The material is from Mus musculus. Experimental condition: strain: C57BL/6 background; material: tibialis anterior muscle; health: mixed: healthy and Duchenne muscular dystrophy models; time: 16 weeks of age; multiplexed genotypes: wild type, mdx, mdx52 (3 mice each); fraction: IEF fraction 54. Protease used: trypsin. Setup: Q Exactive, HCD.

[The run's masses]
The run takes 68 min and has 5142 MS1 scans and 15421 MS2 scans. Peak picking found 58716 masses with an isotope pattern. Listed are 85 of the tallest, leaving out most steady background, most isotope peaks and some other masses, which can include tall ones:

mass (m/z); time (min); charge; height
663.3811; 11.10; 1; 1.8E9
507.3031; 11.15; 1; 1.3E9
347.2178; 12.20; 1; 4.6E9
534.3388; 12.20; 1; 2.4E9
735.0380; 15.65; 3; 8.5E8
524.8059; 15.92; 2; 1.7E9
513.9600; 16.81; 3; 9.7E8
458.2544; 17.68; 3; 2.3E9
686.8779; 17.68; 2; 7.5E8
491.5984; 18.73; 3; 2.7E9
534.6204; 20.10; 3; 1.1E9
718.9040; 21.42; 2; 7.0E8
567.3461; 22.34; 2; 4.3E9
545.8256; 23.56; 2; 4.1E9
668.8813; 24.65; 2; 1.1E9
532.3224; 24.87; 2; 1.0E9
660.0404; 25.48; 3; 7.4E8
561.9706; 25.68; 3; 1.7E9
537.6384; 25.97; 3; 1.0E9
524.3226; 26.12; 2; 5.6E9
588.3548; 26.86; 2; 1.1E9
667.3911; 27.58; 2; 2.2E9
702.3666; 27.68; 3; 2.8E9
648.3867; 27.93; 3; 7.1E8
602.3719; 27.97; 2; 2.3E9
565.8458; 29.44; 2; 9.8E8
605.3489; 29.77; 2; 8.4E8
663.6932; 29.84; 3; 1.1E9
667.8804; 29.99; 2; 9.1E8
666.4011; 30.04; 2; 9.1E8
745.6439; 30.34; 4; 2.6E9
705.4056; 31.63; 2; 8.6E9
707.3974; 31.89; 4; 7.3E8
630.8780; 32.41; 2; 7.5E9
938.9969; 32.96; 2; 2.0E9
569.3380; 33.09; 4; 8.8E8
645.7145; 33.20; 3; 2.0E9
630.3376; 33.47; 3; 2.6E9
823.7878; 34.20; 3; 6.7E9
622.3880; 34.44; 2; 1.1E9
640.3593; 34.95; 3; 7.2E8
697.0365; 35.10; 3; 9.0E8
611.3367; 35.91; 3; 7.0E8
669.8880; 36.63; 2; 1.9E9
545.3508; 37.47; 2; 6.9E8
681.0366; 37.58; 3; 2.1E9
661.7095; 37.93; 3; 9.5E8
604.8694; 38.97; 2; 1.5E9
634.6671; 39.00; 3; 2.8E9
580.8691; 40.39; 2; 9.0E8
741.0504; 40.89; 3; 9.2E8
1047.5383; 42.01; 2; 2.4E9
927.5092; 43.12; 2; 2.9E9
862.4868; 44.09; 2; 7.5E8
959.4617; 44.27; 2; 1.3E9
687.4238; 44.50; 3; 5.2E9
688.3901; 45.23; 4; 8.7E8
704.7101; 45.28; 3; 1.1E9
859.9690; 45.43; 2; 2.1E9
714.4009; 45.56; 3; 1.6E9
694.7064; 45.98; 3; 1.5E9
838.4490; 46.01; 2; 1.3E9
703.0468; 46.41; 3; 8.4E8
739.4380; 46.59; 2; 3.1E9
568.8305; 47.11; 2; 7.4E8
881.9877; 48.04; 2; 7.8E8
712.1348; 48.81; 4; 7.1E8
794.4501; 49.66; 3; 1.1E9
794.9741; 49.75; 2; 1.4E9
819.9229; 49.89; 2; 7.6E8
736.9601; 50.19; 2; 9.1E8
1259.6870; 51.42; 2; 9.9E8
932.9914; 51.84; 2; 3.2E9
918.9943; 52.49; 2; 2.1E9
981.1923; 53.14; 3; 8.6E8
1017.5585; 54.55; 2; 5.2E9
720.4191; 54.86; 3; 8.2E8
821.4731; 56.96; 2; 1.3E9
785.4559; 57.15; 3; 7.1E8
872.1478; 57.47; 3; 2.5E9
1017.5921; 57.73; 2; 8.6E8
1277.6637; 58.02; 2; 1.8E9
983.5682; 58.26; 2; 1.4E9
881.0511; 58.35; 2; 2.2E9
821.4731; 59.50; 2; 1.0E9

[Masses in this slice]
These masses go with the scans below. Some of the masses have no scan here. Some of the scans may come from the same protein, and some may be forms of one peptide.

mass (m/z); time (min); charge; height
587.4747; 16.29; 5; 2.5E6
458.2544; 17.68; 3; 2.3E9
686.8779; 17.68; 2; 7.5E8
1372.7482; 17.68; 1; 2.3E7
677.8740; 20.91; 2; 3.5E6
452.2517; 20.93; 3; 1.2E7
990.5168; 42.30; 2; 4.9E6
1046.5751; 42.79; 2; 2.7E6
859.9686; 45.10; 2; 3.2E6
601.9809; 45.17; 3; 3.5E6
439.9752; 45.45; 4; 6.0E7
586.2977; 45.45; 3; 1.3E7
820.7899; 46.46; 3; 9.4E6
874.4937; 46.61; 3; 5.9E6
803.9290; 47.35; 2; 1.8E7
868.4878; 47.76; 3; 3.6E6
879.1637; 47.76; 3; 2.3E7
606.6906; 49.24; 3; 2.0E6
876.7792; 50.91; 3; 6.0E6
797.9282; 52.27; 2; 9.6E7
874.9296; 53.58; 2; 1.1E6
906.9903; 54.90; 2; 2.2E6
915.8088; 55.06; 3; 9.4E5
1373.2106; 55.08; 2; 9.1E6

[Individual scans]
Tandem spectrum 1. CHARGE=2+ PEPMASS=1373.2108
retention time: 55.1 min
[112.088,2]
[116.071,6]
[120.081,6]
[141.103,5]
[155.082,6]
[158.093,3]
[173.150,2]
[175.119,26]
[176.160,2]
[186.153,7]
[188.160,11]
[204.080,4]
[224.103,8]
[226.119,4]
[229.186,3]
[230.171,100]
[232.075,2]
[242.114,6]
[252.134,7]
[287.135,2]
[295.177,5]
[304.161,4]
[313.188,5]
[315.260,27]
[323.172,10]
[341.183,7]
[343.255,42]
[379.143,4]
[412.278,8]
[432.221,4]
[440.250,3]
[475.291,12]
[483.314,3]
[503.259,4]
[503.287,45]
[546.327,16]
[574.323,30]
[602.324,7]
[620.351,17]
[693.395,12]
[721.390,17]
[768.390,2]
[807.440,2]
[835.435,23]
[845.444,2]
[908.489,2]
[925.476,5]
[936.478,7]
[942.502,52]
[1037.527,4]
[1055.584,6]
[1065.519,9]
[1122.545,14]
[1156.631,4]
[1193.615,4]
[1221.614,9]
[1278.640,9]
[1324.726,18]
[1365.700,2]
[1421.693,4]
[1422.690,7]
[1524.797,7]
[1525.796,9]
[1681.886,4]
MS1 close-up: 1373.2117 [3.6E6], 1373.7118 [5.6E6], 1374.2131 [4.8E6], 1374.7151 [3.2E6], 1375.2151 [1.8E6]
Annotation:
175.119	y1
304.161	y2
432.221	y3
503.259	y4
602.324	y5
845.444	y8
942.502	y9
1055.584	y10
1156.631	y11
1324.726	y13
1524.797	y15
343.255	b1
503.287	b2
574.323	b3
721.390	b4
835.435	b5
936.478	b6
1065.519	b7
1122.545	b8
1221.614	b9
1278.640	b10
1421.693	b11
158.093	y1-17
287.135	y2-17
925.476	y9-17
315.260	a1
475.291	a2
546.327	a3
693.395	a4
807.440	a5
908.489	a6
1037.527	a7
1193.615	a9
155.082	internal-PG
204.080	internal-C(cam)A-28
224.103	internal-PGS-18
232.075	internal-C(cam)A
242.114	internal-PGS
341.183	internal-PGSV
379.143	internal-C(cam)AF
440.250	internal-PGSVV
112.088	R-17 immonium
120.081	F immonium
230.171	cleaved tag
1525.796	y15 isotope
ID: (tmt)-IC(cam)AFNTEGVGE(me)PATIPGSVVAQER [very likely, 90%]
From: Titin (Ttn, A2ASS6)

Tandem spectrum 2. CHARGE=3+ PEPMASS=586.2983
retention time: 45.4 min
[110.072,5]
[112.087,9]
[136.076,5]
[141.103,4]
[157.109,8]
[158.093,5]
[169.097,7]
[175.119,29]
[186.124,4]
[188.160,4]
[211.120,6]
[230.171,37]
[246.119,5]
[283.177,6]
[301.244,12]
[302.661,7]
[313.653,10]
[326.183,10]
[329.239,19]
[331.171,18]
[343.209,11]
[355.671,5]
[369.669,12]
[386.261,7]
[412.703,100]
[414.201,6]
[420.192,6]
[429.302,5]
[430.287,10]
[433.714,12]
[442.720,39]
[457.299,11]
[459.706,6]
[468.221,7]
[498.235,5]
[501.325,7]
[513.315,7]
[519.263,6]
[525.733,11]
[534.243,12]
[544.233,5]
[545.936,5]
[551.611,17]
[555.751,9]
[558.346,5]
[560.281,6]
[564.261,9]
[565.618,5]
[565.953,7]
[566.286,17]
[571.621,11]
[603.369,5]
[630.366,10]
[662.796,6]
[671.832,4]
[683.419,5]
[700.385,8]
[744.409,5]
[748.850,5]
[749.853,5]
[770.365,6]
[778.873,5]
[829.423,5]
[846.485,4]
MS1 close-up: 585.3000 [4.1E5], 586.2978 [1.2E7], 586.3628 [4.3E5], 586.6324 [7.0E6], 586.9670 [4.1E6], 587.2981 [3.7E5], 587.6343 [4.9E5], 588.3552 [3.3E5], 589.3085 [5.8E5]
Annotation:
175.119	y1
343.209	y3
513.315	y5
683.419	y7
846.485	y8
564.261	y10^2
329.239	b1
430.287	b2
501.325	b3
630.366	b4
744.409	b5
157.109	y1-18
158.093	y1-17
326.183	y3-17
498.235	y9-18^2
555.751	y10-17^2
301.244	a1
112.087	R-17 immonium
136.076	Y immonium
230.171	cleaved tag
ID: (tmt)-VTAENEYGIGLPAR + a calcium ion in place of two protons (+37.947 Da) (site open) [very likely, 90%]
From: Titin (Ttn, A2ASS6)

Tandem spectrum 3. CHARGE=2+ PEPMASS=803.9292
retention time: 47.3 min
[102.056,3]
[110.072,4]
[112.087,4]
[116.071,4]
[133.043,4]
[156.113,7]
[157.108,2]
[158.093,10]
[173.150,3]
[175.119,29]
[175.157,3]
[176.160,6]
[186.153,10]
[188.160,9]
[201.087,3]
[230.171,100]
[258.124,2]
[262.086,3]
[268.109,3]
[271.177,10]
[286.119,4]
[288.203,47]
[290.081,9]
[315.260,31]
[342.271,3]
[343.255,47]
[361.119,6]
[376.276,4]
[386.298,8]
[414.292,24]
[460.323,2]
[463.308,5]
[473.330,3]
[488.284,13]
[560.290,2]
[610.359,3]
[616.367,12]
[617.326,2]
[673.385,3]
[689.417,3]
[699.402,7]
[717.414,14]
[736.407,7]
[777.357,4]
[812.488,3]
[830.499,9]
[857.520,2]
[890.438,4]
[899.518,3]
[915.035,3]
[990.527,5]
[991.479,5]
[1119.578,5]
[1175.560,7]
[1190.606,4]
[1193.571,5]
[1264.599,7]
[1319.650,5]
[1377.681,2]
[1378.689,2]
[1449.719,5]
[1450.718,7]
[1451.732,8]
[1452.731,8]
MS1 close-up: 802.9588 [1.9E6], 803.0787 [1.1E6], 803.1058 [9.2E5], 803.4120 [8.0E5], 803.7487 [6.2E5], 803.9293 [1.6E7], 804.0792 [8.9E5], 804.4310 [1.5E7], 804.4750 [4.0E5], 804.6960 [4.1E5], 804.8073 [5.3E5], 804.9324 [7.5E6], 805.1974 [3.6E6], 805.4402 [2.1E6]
Annotation:
175.119	y1
288.203	y2
488.284	y4
617.326	y5
777.357	y6
890.438	y7
1193.571	y9
1264.599	y10
343.255	b1
414.292	b2
616.367	b3
717.414	b4
830.499	b5
990.527	b6
1119.578	b7
1190.606	b8
1319.650	b9
157.108	y1-18
158.093	y1-17
271.177	y2-17
1175.560	y9-18
699.402	b4-18
812.488	b5-18
315.260	a1
386.298	a2
689.417	a4
201.087	internal-EA
262.086	internal-C(cam)E-28
290.081	internal-C(cam)E
361.119	internal-C(cam)EA
102.056	E immonium
112.087	R-17 immonium
133.043	C(cam) immonium
230.171	cleaved tag
ID: (tmt)-LAW(ox)TIC(cam)EAELR [very likely, 90%]
From: Titin (Ttn, A2ASS6)

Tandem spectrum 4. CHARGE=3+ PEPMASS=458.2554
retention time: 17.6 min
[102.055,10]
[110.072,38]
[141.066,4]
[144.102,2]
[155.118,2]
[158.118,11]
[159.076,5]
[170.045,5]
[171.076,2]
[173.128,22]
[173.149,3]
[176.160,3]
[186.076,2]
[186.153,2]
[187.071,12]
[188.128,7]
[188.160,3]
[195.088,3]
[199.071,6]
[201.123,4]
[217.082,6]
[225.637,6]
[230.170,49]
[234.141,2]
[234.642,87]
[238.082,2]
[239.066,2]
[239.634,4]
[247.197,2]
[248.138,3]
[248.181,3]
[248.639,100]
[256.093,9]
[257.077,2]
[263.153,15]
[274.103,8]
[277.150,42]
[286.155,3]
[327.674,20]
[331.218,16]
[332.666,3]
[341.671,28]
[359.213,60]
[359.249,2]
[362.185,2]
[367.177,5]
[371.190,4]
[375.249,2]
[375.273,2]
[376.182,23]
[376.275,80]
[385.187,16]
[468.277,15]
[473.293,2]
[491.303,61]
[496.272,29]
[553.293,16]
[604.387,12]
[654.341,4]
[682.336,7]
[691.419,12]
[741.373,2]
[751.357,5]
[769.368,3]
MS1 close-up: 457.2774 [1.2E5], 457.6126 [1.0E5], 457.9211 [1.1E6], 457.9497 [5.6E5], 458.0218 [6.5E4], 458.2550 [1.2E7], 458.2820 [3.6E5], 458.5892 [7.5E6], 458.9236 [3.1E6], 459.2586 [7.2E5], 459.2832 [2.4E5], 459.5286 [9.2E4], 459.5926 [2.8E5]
Annotation:
376.275	y1
491.303	y2
604.387	y3
691.419	y4
359.213	b1
496.272	b2
248.639	b2^2
553.293	b3
277.150	b3^2
682.336	b4
341.671	b4^2
769.368	b5
385.187	b5^2
359.249	y1-17
473.293	y2-18
239.634	b2-18^2
332.666	b4-18^2
751.357	b5-18
376.182	b5-18^2
331.218	a1
468.277	a2
654.341	a4
741.373	a5
159.076	internal-GE-28
173.128	internal-SL-28
187.071	internal-GE
195.088	internal-HG
199.071	internal-ES-18
201.123	internal-SL
217.082	internal-ES
256.093	internal-GES-18
274.103	internal-GES
102.055	E immonium
110.072	H immonium
230.170	cleaved tag
ID: (tmt)-EHGESLDK(tmt) [near certain, 99%]
From: Titin (Ttn, A2ASS6)

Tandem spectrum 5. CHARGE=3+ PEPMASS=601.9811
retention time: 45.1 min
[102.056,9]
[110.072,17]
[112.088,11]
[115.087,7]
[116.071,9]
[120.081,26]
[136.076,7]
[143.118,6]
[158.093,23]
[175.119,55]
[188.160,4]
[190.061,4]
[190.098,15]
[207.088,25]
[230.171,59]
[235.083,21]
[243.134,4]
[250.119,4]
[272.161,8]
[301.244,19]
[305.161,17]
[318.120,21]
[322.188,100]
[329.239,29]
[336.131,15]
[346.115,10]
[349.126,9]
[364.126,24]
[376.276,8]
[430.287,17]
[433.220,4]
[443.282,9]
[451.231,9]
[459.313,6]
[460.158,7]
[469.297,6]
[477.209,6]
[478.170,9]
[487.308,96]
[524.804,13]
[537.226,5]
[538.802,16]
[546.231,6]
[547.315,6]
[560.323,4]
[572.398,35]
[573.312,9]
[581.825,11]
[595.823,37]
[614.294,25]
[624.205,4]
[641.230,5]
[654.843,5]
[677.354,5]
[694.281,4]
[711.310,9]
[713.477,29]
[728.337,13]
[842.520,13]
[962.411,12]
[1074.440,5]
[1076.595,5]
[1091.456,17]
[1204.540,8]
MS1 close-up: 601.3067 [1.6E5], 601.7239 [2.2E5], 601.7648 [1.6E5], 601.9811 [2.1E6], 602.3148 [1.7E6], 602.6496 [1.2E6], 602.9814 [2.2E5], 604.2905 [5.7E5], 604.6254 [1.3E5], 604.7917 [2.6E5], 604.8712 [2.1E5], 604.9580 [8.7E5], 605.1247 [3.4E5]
Annotation:
175.119	y1
322.188	y2
451.231	y3
614.294	y4
728.337	y5
962.411	y7
1091.456	y8
546.231	y8^2
1204.540	y9
329.239	b1
430.287	b2
487.308	b3
713.477	b5
842.520	b6
1076.595	b8
538.802	b8^2
595.823	b9^2
677.354	b10^2
158.093	y1-17
305.161	y2-17
433.220	y3-18
711.310	y5-17
537.226	y8-18^2
469.297	b3-18
301.244	a1
459.313	a3
207.088	internal-N(-nh3)H-28
235.083	internal-N(-nh3)H
243.134	internal-LE
272.161	internal-TGL
346.115	internal-EN(-nh3)H-18
349.126	internal-N(-nh3)HN
364.126	internal-EN(-nh3)H
477.209	internal-LEN(-nh3)H
478.170	internal-EN(-nh3)HN
102.056	E immonium
110.072	H immonium
112.088	R-17 immonium
120.081	F immonium
136.076	Y immonium
230.171	cleaved tag
ID: (tmt)-VTGLLEN(-nh3)HNYEFR [likely, 65%] or (tmt)-VTGLLENHN(-nh3)YEFR [long shot, 10%] or something else [long shot, 25%]
The doubt is over which residue is modified.
From: Titin (Ttn, A2ASS6), if the peptide is right

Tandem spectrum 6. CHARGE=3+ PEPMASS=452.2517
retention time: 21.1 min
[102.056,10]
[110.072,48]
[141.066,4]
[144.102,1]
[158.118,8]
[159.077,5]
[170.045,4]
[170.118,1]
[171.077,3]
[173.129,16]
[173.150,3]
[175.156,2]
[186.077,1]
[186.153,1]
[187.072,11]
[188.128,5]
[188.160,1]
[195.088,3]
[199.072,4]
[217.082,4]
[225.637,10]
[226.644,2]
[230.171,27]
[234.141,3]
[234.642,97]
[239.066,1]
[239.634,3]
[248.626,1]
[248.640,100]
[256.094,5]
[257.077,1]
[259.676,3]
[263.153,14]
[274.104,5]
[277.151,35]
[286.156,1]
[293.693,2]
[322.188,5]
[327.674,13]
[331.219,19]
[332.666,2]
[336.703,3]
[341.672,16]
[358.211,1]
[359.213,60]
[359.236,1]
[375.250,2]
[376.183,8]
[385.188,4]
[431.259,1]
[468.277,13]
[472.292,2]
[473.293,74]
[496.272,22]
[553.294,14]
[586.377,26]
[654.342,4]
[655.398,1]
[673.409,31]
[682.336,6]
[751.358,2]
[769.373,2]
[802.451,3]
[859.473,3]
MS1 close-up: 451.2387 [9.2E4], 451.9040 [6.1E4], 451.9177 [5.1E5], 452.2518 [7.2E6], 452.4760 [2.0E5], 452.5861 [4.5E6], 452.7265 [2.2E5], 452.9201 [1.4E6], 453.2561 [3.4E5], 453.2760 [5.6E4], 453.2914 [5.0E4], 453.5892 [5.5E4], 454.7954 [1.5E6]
Compared with scan 4, the neutral mass is about 18.01 Da lighter. Recurring here: scan 4's b2, b2^2, b3, b3^2, b4, b4^2, b5 and b5^2. Moved by the same mass: that scan's y2 to 473.293, y3 to 586.377, y4 to 673.409.
Annotation:
473.293	y2
586.377	y3
293.693	y3^2
673.409	y4
802.451	y5
859.473	y6
359.213	b1
496.272	b2
248.640	b2^2
553.294	b3
277.151	b3^2
682.336	b4
341.672	b4^2
769.373	b5
385.188	b5^2
655.398	y4-18
239.634	b2-18^2
332.666	b4-18^2
751.358	b5-18
376.183	b5-18^2
331.219	a1
468.277	a2
654.342	a4
159.077	internal-GE-28
187.072	internal-GE
195.088	internal-HG
199.072	internal-ES-18
217.082	internal-ES
256.094	internal-GES-18
274.104	internal-GES
102.056	E immonium
110.072	H immonium
230.171	cleaved tag
ID: (tmt)-EHGESLD(-h2o)K(tmt) [very likely, 90%]
From: Titin (Ttn, A2ASS6)

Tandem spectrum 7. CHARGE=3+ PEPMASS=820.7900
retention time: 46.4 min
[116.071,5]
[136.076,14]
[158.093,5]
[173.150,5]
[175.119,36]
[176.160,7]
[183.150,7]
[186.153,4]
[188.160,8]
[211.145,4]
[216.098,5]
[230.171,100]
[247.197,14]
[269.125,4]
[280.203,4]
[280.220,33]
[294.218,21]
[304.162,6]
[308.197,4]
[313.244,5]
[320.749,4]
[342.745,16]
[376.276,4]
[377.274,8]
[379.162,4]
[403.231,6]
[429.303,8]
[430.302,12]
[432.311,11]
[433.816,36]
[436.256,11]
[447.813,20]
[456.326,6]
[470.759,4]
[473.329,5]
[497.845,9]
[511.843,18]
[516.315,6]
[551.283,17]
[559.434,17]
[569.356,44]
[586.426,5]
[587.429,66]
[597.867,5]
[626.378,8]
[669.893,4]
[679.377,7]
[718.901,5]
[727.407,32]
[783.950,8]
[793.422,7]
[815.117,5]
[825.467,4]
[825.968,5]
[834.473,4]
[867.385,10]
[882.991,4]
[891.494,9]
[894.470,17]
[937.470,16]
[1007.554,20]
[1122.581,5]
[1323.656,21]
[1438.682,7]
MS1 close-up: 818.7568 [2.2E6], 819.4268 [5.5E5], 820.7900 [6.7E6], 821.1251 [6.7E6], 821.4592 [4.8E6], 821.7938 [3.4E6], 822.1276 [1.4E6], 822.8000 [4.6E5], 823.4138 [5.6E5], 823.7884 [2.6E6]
Annotation:
175.119	y1
304.162	y2
403.231	y3
516.315	y4
679.377	y5
793.422	y6
894.470	y7
1007.554	y8
1122.581	y9
1323.656	y12
1438.682	y13
937.470	y17^2
587.429	b1
294.218	b1^2
342.745	b2^2
447.813	b4^2
511.843	b5^2
569.356	b6^2
597.867	b7^2
626.378	b8^2
669.893	b9^2
727.407	b10^2
783.950	b11^2
834.473	b12^2
891.494	b13^2
158.093	y1-17
718.901	b10-17^2
825.467	b12-18^2
825.968	b12-17^2
559.434	a1
815.117	precursor-17^3
183.150	internal-PL-28
211.145	internal-PL
216.098	internal-TN
308.197	internal-PPL
379.162	internal-TNY
436.256	internal-PPLQ
551.283	internal-PPLQD
136.076	Y immonium
230.171	cleaved tag
ID: (tmt)-K(tmt)PPLQDGGSDITNYIVER [near certain, 99%]
From: Titin (Ttn, A2ASS6)

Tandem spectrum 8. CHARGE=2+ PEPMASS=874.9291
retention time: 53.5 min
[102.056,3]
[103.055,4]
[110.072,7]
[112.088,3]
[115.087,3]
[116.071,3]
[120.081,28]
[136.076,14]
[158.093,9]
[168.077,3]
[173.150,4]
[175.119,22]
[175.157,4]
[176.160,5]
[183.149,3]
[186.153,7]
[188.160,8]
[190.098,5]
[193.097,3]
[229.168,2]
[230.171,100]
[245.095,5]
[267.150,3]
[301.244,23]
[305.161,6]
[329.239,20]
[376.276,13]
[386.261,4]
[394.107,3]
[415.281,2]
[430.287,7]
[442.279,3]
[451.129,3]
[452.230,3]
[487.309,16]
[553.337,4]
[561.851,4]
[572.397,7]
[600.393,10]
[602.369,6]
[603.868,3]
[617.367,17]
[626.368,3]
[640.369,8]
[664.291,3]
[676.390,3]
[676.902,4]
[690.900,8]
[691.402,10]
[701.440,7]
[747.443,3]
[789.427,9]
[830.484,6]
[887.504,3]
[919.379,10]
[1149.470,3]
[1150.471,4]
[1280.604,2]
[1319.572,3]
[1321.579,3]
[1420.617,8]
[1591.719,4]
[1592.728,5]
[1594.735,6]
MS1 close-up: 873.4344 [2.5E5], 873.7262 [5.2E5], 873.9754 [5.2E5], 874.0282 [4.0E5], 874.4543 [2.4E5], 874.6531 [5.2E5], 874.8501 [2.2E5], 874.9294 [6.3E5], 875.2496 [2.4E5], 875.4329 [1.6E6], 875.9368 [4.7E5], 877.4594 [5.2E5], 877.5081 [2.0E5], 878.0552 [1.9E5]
Annotation:
175.119	y1
1319.572	y11
1420.617	y12
329.239	b1
430.287	b2
487.309	b3
600.393	b4
701.440	b5
830.484	b6
887.504	b7
158.093	y1-17
305.161	y2-17
301.244	a1
572.397	a4
102.056	E immonium
110.072	H immonium
112.088	R-17 immonium
120.081	F immonium
136.076	Y immonium
230.171	cleaved tag
ID: (tmt)-VTGLTEGHSYEFR + an aluminium ion in place of three protons (+23.958 Da) (site open) [very likely, 90%]
From: Titin (Ttn, A2ASS6)

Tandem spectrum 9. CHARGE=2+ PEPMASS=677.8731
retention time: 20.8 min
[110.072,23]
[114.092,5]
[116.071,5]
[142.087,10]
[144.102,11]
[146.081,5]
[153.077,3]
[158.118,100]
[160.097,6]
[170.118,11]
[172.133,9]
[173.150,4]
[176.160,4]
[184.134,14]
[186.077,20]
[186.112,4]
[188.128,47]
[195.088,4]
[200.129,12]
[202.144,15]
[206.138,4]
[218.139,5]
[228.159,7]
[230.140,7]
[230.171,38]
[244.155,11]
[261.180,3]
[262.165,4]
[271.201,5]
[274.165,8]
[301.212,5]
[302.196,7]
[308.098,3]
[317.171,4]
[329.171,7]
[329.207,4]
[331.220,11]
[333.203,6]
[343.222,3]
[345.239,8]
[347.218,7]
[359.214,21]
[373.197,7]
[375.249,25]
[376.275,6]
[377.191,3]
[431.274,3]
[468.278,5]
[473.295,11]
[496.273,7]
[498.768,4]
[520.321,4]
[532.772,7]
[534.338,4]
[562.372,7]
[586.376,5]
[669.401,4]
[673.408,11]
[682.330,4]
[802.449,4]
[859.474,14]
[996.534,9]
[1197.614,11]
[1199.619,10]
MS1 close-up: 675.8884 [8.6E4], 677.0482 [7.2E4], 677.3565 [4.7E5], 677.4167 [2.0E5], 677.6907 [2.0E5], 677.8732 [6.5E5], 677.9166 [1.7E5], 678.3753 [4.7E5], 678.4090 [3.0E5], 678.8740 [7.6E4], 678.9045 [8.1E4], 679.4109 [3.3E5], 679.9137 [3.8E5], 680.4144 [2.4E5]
The same neutral mass as scan 6, at another charge and at about the same time. Recurring here: that scan's b1, b2, b4, y2, y3, y4, y5 and y6.
Annotation:
376.275	y1
473.295	y2
586.376	y3
673.408	y4
802.449	y5
859.474	y6
996.534	y7
498.768	y7^2
359.214	b1
496.273	b2
682.330	b4
331.220	a1
468.278	a2
110.072	H immonium
230.171	cleaved tag
ID: (tmt)-EHGESLD(-h2o)K(tmt) [very likely, 90%]
From: Titin (Ttn, A2ASS6)

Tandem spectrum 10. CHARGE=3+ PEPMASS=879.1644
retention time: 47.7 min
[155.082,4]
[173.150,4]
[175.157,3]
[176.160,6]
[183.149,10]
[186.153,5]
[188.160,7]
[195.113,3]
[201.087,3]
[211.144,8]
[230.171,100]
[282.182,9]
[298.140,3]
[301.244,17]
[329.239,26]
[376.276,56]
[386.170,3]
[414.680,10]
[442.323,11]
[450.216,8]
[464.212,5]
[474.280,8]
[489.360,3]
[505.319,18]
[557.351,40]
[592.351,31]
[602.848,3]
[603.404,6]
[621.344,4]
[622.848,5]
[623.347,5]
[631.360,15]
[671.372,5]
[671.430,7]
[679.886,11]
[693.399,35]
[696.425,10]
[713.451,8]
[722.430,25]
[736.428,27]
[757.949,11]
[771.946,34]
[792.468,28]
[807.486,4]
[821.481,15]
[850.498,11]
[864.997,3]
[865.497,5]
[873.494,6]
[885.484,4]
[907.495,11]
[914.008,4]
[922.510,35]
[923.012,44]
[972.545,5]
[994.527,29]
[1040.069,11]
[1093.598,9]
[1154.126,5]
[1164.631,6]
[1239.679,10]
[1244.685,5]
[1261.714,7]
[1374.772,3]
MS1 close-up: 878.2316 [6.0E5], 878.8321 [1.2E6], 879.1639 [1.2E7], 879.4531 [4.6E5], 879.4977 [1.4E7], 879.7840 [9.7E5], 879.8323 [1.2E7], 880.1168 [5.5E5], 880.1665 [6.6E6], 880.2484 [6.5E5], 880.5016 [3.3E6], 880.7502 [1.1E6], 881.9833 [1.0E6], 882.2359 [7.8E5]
Annotation:
376.276	y1
505.319	y2
592.351	y3
693.399	y4
792.468	y5
907.495	y6
994.527	y7
1093.598	y8
1164.631	y9
1374.772	y11
1040.069	y18^2
1154.126	y20^2
329.239	b1
442.323	b2
557.351	b3
713.451	b4
602.848	b9^2
1261.714	b10
631.360	b10^2
679.886	b11^2
736.428	b12^2
771.946	b13^2
821.481	b14^2
864.997	b15^2
922.510	b16^2
696.425	b4-17
850.498	b6-17
474.280	b7-17^2
1244.685	b10-17
622.848	b10-17^2
671.372	b11-17^2
301.244	a1
873.494	precursor-17^3
155.082	internal-PG
183.149	internal-PL-28
195.113	internal-PP
201.087	internal-E(me)G
211.144	internal-PL
282.182	internal-PLA
298.140	internal-PE(me)G
230.171	cleaved tag
623.347	b10-17^2 isotope
865.497	b15^2 isotope
923.012	b16^2 isotope
ID: (tmt)-VLDRPGPPE(me)GPLAVSDVTSEK(tmt) [very likely, 85%] or something else [long shot, 15%]
From: Titin (Ttn, A2ASS6)

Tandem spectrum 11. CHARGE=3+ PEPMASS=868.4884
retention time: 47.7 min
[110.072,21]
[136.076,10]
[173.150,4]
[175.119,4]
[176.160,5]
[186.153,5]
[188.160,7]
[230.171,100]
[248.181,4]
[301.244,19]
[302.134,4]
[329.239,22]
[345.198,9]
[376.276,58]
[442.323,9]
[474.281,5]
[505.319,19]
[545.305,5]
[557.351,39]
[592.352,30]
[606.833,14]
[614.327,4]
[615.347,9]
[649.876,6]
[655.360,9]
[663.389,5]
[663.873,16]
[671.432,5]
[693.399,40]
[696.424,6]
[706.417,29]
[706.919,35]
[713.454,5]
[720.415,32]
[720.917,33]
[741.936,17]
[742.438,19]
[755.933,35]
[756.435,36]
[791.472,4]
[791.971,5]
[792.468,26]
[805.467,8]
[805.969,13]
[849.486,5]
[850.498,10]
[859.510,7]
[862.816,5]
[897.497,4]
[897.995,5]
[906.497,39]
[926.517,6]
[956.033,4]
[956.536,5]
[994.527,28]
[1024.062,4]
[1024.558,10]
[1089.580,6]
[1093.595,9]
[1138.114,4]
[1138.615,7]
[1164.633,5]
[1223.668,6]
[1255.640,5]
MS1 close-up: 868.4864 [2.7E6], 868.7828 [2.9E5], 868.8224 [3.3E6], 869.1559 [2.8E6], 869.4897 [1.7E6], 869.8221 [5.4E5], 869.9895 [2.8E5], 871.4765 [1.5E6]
Against scan 10, this peptide measures about 32.03 Da lighter. Shared peaks include scan 10's y1, y2, y3, y4, y5, y7, y8 and y9. Moved by the same mass, divided by the ion's charge: that scan's b10^2 to 615.347, b11^2 to 663.873, b12^2 to 720.415, b13^2 to 755.933, b14^2 to 805.467.
Annotation:
376.276	y1
505.319	y2
592.352	y3
693.399	y4
792.468	y5
994.527	y7
1093.595	y8
1164.633	y9
1024.062	y18^2
1138.114	y20^2
329.239	b1
442.323	b2
557.351	b3
713.454	b4
615.347	b10^2
663.873	b11^2
720.415	b12^2
755.933	b13^2
805.467	b14^2
906.497	b16^2
956.033	b17^2
696.424	b4-17
850.498	b6-17
474.281	b7-17^2
606.833	b10-17^2
655.360	b11-17^2
897.497	b16-18^2
301.244	a1
862.816	precursor-17^3
302.134	internal-VSD
230.171	cleaved tag
720.917	b12^2 isotope
756.435	b13^2 isotope
805.969	b14^2 isotope
897.995	b16-18^2 isotope
956.536	b17^2 isotope
1024.558	y18^2 isotope
1138.615	y20^2 isotope
ID: (tmt)-VLDRPGPPE(-h2o)GPLAVSDVTSEK(tmt) [very likely, 85%] or something else [long shot, 15%]
From: Titin (Ttn, A2ASS6)

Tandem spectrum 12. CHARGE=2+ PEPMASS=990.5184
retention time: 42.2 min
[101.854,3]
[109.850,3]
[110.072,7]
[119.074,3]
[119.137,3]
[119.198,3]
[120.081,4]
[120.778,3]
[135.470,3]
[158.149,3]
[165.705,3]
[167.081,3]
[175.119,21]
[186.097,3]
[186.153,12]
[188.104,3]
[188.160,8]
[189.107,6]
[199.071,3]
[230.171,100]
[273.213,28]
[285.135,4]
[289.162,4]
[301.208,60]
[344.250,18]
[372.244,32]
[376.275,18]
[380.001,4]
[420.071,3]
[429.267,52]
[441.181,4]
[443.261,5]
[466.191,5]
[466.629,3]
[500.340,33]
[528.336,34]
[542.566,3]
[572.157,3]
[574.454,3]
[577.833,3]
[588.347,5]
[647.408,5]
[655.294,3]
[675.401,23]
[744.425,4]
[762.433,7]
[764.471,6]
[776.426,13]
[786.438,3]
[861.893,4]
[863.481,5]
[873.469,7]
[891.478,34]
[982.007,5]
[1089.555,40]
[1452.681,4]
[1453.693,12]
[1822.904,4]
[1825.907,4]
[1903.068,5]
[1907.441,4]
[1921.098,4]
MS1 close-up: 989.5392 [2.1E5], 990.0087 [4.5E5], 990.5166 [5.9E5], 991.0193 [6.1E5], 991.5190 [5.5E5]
Annotation:
175.119	y1
588.347	y6
776.426	y8
1089.555	y11
301.208	b1
372.244	b2
429.267	b3
528.336	b4
675.401	b5
762.433	b6
891.478	b7
443.261	y4-17
744.425	b6-18
873.469	b7-18
273.213	a1
344.250	a2
500.340	a4
647.408	a5
863.481	a7
982.007	precursor-17^2
120.081	F immonium
230.171	cleaved tag
ID: (tmt)-AAGVFSEPSESTGAITAR [near certain, 99%]
From: Titin (Ttn, A2ASS6)

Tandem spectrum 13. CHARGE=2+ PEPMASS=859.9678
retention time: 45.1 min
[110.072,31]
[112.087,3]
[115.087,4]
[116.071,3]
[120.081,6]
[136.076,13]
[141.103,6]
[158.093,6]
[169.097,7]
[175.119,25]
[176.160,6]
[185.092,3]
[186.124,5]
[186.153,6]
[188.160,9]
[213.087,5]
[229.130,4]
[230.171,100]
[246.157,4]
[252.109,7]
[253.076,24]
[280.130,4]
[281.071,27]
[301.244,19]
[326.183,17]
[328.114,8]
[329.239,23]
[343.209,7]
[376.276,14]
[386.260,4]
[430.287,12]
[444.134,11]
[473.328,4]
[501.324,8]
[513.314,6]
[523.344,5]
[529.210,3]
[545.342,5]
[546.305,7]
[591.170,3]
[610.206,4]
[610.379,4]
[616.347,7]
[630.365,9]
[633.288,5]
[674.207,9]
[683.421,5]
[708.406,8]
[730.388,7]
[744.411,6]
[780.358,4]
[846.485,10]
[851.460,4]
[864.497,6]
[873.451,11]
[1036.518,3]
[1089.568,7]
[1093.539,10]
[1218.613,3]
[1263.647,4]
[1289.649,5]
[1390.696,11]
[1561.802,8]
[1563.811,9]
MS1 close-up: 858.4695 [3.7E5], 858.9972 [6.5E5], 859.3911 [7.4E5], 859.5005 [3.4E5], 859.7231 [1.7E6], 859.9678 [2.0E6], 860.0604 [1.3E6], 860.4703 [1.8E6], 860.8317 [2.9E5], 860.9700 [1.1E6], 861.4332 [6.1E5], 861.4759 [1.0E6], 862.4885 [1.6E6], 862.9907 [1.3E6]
Relative to scan 2, this peptide measures about 37.95 Da lighter. The peaks in common include scan 2's b3, b4, b5, y1, y3, y5, y7 and y8.
Annotation:
175.119	y1
246.157	y2
343.209	y3
513.314	y5
683.421	y7
846.485	y8
1089.568	y10
1218.613	y11
1289.649	y12
1390.696	y13
329.239	b1
430.287	b2
501.324	b3
630.365	b4
744.411	b5
873.451	b6
1036.518	b7
1093.539	b8
1263.647	b10
158.093	y1-17
229.130	y2-17
326.183	y3-17
301.244	a1
473.328	a3
851.460	precursor-17^2
112.087	R-17 immonium
136.076	Y immonium
230.171	cleaved tag
ID: (tmt)-VTAENEYGIGLPAR [near certain, 99%]
From: Titin (Ttn, A2ASS6)

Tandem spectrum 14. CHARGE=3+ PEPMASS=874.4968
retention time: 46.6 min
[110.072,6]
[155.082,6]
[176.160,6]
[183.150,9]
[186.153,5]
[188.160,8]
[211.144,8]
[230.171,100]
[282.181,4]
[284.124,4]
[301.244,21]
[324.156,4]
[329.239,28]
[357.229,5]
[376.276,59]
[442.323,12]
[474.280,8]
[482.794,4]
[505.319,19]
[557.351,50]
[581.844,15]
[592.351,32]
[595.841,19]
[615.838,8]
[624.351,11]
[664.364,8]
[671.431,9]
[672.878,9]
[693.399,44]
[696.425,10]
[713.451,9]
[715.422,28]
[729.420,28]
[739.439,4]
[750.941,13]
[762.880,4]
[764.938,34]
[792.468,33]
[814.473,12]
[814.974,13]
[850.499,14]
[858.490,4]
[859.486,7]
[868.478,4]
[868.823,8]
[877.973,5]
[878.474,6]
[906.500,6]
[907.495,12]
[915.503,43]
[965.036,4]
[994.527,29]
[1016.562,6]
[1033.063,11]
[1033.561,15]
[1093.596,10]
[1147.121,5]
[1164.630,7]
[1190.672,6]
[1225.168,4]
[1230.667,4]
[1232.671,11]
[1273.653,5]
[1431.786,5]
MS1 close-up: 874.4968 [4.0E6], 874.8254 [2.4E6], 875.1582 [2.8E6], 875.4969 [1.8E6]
Against scan 10, this peptide measures about 14.00 Da lighter. Shared peaks include scan 10's y2, y3, y4, y5, y6, y7, y8 and y9. Moved by the same mass, divided by the ion's charge: scan 10's b9^2 to 595.841, b10^2 to 624.351, b11^2 to 672.878, b12^2 to 729.420, b13^2 to 764.938.
Annotation:
376.276	y1
505.319	y2
592.351	y3
693.399	y4
792.468	y5
907.495	y6
994.527	y7
1093.596	y8
1164.630	y9
1431.786	y12
877.973	y15^2
1033.063	y18^2
1147.121	y20^2
329.239	b1
442.323	b2
557.351	b3
713.451	b4
357.229	b4^2
482.794	b7^2
1190.672	b9
595.841	b9^2
624.351	b10^2
672.878	b11^2
729.420	b12^2
764.938	b13^2
814.473	b14^2
915.503	b16^2
965.036	b17^2
696.425	b4-17
850.499	b6-17
474.280	b7-17^2
1230.667	b10-17
615.838	b10-17^2
664.364	b11-17^2
301.244	a1
868.823	precursor-17^3
155.082	internal-PG
183.150	internal-PL-28
211.144	internal-PL
282.181	internal-PLA
284.124	internal-PEG
324.156	internal-PPE
230.171	cleaved tag
814.974	b14^2 isotope
878.474	y15^2 isotope
1033.561	y18^2 isotope
ID: (tmt)-VLDRPGPPEGPLAVSDVTSEK(tmt) [very likely, 90%]
From: Titin (Ttn, A2ASS6)

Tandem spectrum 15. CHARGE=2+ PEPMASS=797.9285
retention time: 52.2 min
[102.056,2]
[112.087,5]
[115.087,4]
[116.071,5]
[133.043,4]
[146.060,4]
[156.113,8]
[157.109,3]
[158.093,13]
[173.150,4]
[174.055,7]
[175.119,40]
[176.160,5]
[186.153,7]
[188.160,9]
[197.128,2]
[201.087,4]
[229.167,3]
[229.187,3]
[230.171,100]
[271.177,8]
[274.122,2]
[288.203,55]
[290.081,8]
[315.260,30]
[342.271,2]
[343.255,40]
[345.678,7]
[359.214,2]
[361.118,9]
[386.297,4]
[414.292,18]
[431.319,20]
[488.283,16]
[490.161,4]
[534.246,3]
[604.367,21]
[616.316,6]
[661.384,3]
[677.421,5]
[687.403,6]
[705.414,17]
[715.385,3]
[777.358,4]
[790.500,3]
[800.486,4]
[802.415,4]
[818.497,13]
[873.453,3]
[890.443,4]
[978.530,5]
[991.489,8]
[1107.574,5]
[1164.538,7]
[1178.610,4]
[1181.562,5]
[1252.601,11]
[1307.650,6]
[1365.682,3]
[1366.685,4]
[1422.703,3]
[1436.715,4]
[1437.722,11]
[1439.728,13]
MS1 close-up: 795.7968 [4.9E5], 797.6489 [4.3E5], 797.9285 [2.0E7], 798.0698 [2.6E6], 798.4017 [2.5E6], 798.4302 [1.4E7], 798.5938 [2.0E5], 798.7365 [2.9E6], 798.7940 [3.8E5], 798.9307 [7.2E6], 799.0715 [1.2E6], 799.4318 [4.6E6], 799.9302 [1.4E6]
Relative to scan 3, this peptide measures about 12.00 Da lighter. Recurring here: that scan's b1, b2, y1, y2, y4, y6 and y7. Shifted by that mass: scan 3's b3 to 604.367, b4 to 705.414, b5 to 818.497, b6 to 978.530, b7 to 1107.574.
Annotation:
175.119	y1
288.203	y2
488.283	y4
777.358	y6
890.443	y7
991.489	y8
1181.562	y9
1252.601	y10
343.255	b1
414.292	b2
604.367	b3
705.414	b4
818.497	b5
978.530	b6
1107.574	b7
1178.610	b8
1307.650	b9
157.109	y1-18
158.093	y1-17
271.177	y2-17
1164.538	y9-17
687.403	b4-18
800.486	b5-18
315.260	a1
386.297	a2
677.421	a4
790.500	a5
201.087	internal-EA
274.122	internal-IC(cam)
290.081	internal-C(cam)E
361.118	internal-C(cam)EA
490.161	internal-C(cam)EAE
102.056	E immonium
112.087	R-17 immonium
133.043	C(cam) immonium
230.171	cleaved tag
ID: (tmt)-LAW(kyn)TIC(cam)EAELR [very likely, 90%]
From: Titin (Ttn, A2ASS6)

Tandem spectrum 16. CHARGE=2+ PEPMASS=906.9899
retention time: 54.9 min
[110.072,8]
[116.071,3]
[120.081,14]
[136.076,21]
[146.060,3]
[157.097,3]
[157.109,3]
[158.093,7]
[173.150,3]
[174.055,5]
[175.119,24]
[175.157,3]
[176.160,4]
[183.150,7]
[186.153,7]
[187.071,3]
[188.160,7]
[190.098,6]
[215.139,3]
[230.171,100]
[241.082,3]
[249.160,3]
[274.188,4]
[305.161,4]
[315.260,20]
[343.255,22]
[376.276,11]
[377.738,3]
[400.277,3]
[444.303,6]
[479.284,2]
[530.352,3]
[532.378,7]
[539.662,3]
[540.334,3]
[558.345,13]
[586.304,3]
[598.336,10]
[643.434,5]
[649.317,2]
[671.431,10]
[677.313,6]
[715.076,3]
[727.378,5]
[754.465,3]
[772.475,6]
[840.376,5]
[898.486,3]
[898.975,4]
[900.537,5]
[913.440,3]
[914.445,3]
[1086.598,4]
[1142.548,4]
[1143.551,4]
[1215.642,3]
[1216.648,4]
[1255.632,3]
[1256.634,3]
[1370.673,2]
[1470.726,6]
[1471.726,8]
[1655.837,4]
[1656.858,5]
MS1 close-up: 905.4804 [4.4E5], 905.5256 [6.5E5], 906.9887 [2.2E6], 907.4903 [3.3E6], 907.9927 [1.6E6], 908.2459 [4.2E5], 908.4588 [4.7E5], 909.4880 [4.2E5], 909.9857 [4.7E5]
Annotation:
175.119	y1
598.336	y4
727.378	y5
913.440	y7
1142.548	y9
1255.632	y10
1470.726	y12
343.255	b1
444.303	b2
558.345	b3
671.431	b4
772.475	b5
900.537	b6
1086.598	b8
1215.642	b9
157.109	y1-18
158.093	y1-17
305.161	y2-17
540.334	b3-18
754.465	b5-18
315.260	a1
530.352	a3
643.434	a4
187.071	internal-GE
215.139	internal-LT
120.081	F immonium
136.076	Y immonium
230.171	cleaved tag
914.445	y7 isotope
1143.551	y9 isotope
1216.648	b9 isotope
1256.634	y10 isotope
1471.726	y12 isotope
ID: (tmt)-ITNLTQGEEYLFR [near certain, 99%]
From: Titin (Ttn, A2ASS6)

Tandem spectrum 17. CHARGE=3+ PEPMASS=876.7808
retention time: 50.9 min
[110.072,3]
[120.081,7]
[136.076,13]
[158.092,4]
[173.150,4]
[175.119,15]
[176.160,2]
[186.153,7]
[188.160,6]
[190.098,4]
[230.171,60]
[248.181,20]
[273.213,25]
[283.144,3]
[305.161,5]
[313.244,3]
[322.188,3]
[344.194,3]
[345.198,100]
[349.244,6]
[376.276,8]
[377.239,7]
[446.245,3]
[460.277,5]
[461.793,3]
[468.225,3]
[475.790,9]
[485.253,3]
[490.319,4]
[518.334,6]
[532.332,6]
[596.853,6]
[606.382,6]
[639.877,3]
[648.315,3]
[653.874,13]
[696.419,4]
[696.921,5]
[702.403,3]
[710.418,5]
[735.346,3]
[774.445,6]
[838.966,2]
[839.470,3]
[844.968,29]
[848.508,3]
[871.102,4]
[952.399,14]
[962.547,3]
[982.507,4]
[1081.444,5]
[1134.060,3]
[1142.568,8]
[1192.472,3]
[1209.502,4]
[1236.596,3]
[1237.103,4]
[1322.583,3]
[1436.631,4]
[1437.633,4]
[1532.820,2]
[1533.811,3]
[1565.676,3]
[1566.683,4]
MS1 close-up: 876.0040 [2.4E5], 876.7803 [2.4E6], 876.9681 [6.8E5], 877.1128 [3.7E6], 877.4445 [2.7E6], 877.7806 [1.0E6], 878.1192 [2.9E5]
Annotation:
175.119	y1
322.188	y2
485.253	y3
648.315	y4
735.346	y5
952.399	y7
1081.444	y8
1209.502	y9
1322.583	y10
1436.631	y11
1565.676	y12
1142.568	y16^2
345.198	b1
446.245	b2
475.790	b4^2
532.332	b5^2
596.853	b6^2
653.874	b7^2
710.418	b8^2
774.445	b9^2
838.966	b10^2
158.092	y1-17
305.161	y2-17
468.225	y3-17
1192.472	y9-17
1134.060	y16-17^2
871.102	precursor-17^3
606.382	internal-TFK(tmt)
120.081	F immonium
136.076	Y immonium
230.171	cleaved tag
839.470	b10^2 isotope
1437.633	y11 isotope
1566.683	y12 isotope
ID: (tmt)-N(deam)TFK(tmt)IENLQEGC(cam)SYYFR [near certain, 99%]
From: Titin (Ttn, A2ASS6)

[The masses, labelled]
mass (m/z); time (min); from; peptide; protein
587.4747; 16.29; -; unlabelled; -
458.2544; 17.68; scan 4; (tmt)-EHGESLDK(tmt); Ttn
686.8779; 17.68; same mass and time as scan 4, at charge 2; (tmt)-EHGESLDK(tmt); Ttn
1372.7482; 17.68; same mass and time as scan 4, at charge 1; (tmt)-EHGESLDK(tmt); Ttn
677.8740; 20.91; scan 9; (tmt)-EHGESLD(-h2o)K(tmt); Ttn
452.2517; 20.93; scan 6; (tmt)-EHGESLD(-h2o)K(tmt); Ttn
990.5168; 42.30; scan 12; (tmt)-AAGVFSEPSESTGAITAR; Ttn
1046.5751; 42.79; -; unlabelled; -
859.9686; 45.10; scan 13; (tmt)-VTAENEYGIGLPAR; Ttn
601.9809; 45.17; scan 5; (tmt)-VTGLLEN(-nh3)HNYEFR (uncertain); Ttn, if the peptide is right
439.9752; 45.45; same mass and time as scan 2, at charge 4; (tmt)-VTAENEYGIGLPAR with a calcium ion in place of two protons (+37.947 Da) (unlocalised); Ttn
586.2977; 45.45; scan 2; (tmt)-VTAENEYGIGLPAR with a calcium ion in place of two protons (+37.947 Da); the site is not settled; Ttn
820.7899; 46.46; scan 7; (tmt)-K(tmt)PPLQDGGSDITNYIVER; Ttn
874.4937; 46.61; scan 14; (tmt)-VLDRPGPPEGPLAVSDVTSEK(tmt); Ttn
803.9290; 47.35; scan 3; (tmt)-LAW(ox)TIC(cam)EAELR; Ttn
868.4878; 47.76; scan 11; (tmt)-VLDRPGPPE(-h2o)GPLAVSDVTSEK(tmt); Ttn
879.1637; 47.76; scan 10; (tmt)-VLDRPGPPE(me)GPLAVSDVTSEK(tmt); Ttn
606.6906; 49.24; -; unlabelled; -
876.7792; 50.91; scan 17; (tmt)-N(deam)TFK(tmt)IENLQEGC(cam)SYYFR; Ttn
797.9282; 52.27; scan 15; (tmt)-LAW(kyn)TIC(cam)EAELR; Ttn
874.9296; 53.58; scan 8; (tmt)-VTGLTEGHSYEFR plus an aluminium ion in place of three protons (+23.958 Da), site not determined; Ttn
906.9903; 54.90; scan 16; (tmt)-ITNLTQGEEYLFR; Ttn
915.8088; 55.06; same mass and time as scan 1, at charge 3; (tmt)-IC(cam)AFNTEGVGE(me)PATIPGSVVAQER; Ttn
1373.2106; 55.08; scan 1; (tmt)-IC(cam)AFNTEGVGE(me)PATIPGSVVAQER; Ttn

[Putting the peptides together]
- Scans 1, 2, 3, 4, 6, 7, 8, 9, 10, 11, 12, 13, 14, 15, 16 and 17: 10 peptides of Titin (Ttn, A2ASS6). These scans cover residues 23340-23360, 23686-23693, 24307-24324, 24448-24465, 24896-24909, 24979-24991, 26752-26764, 26867-26890, 27044-27060 and 27717-27727 of its 35213 residues. Scan 5 may belong here too.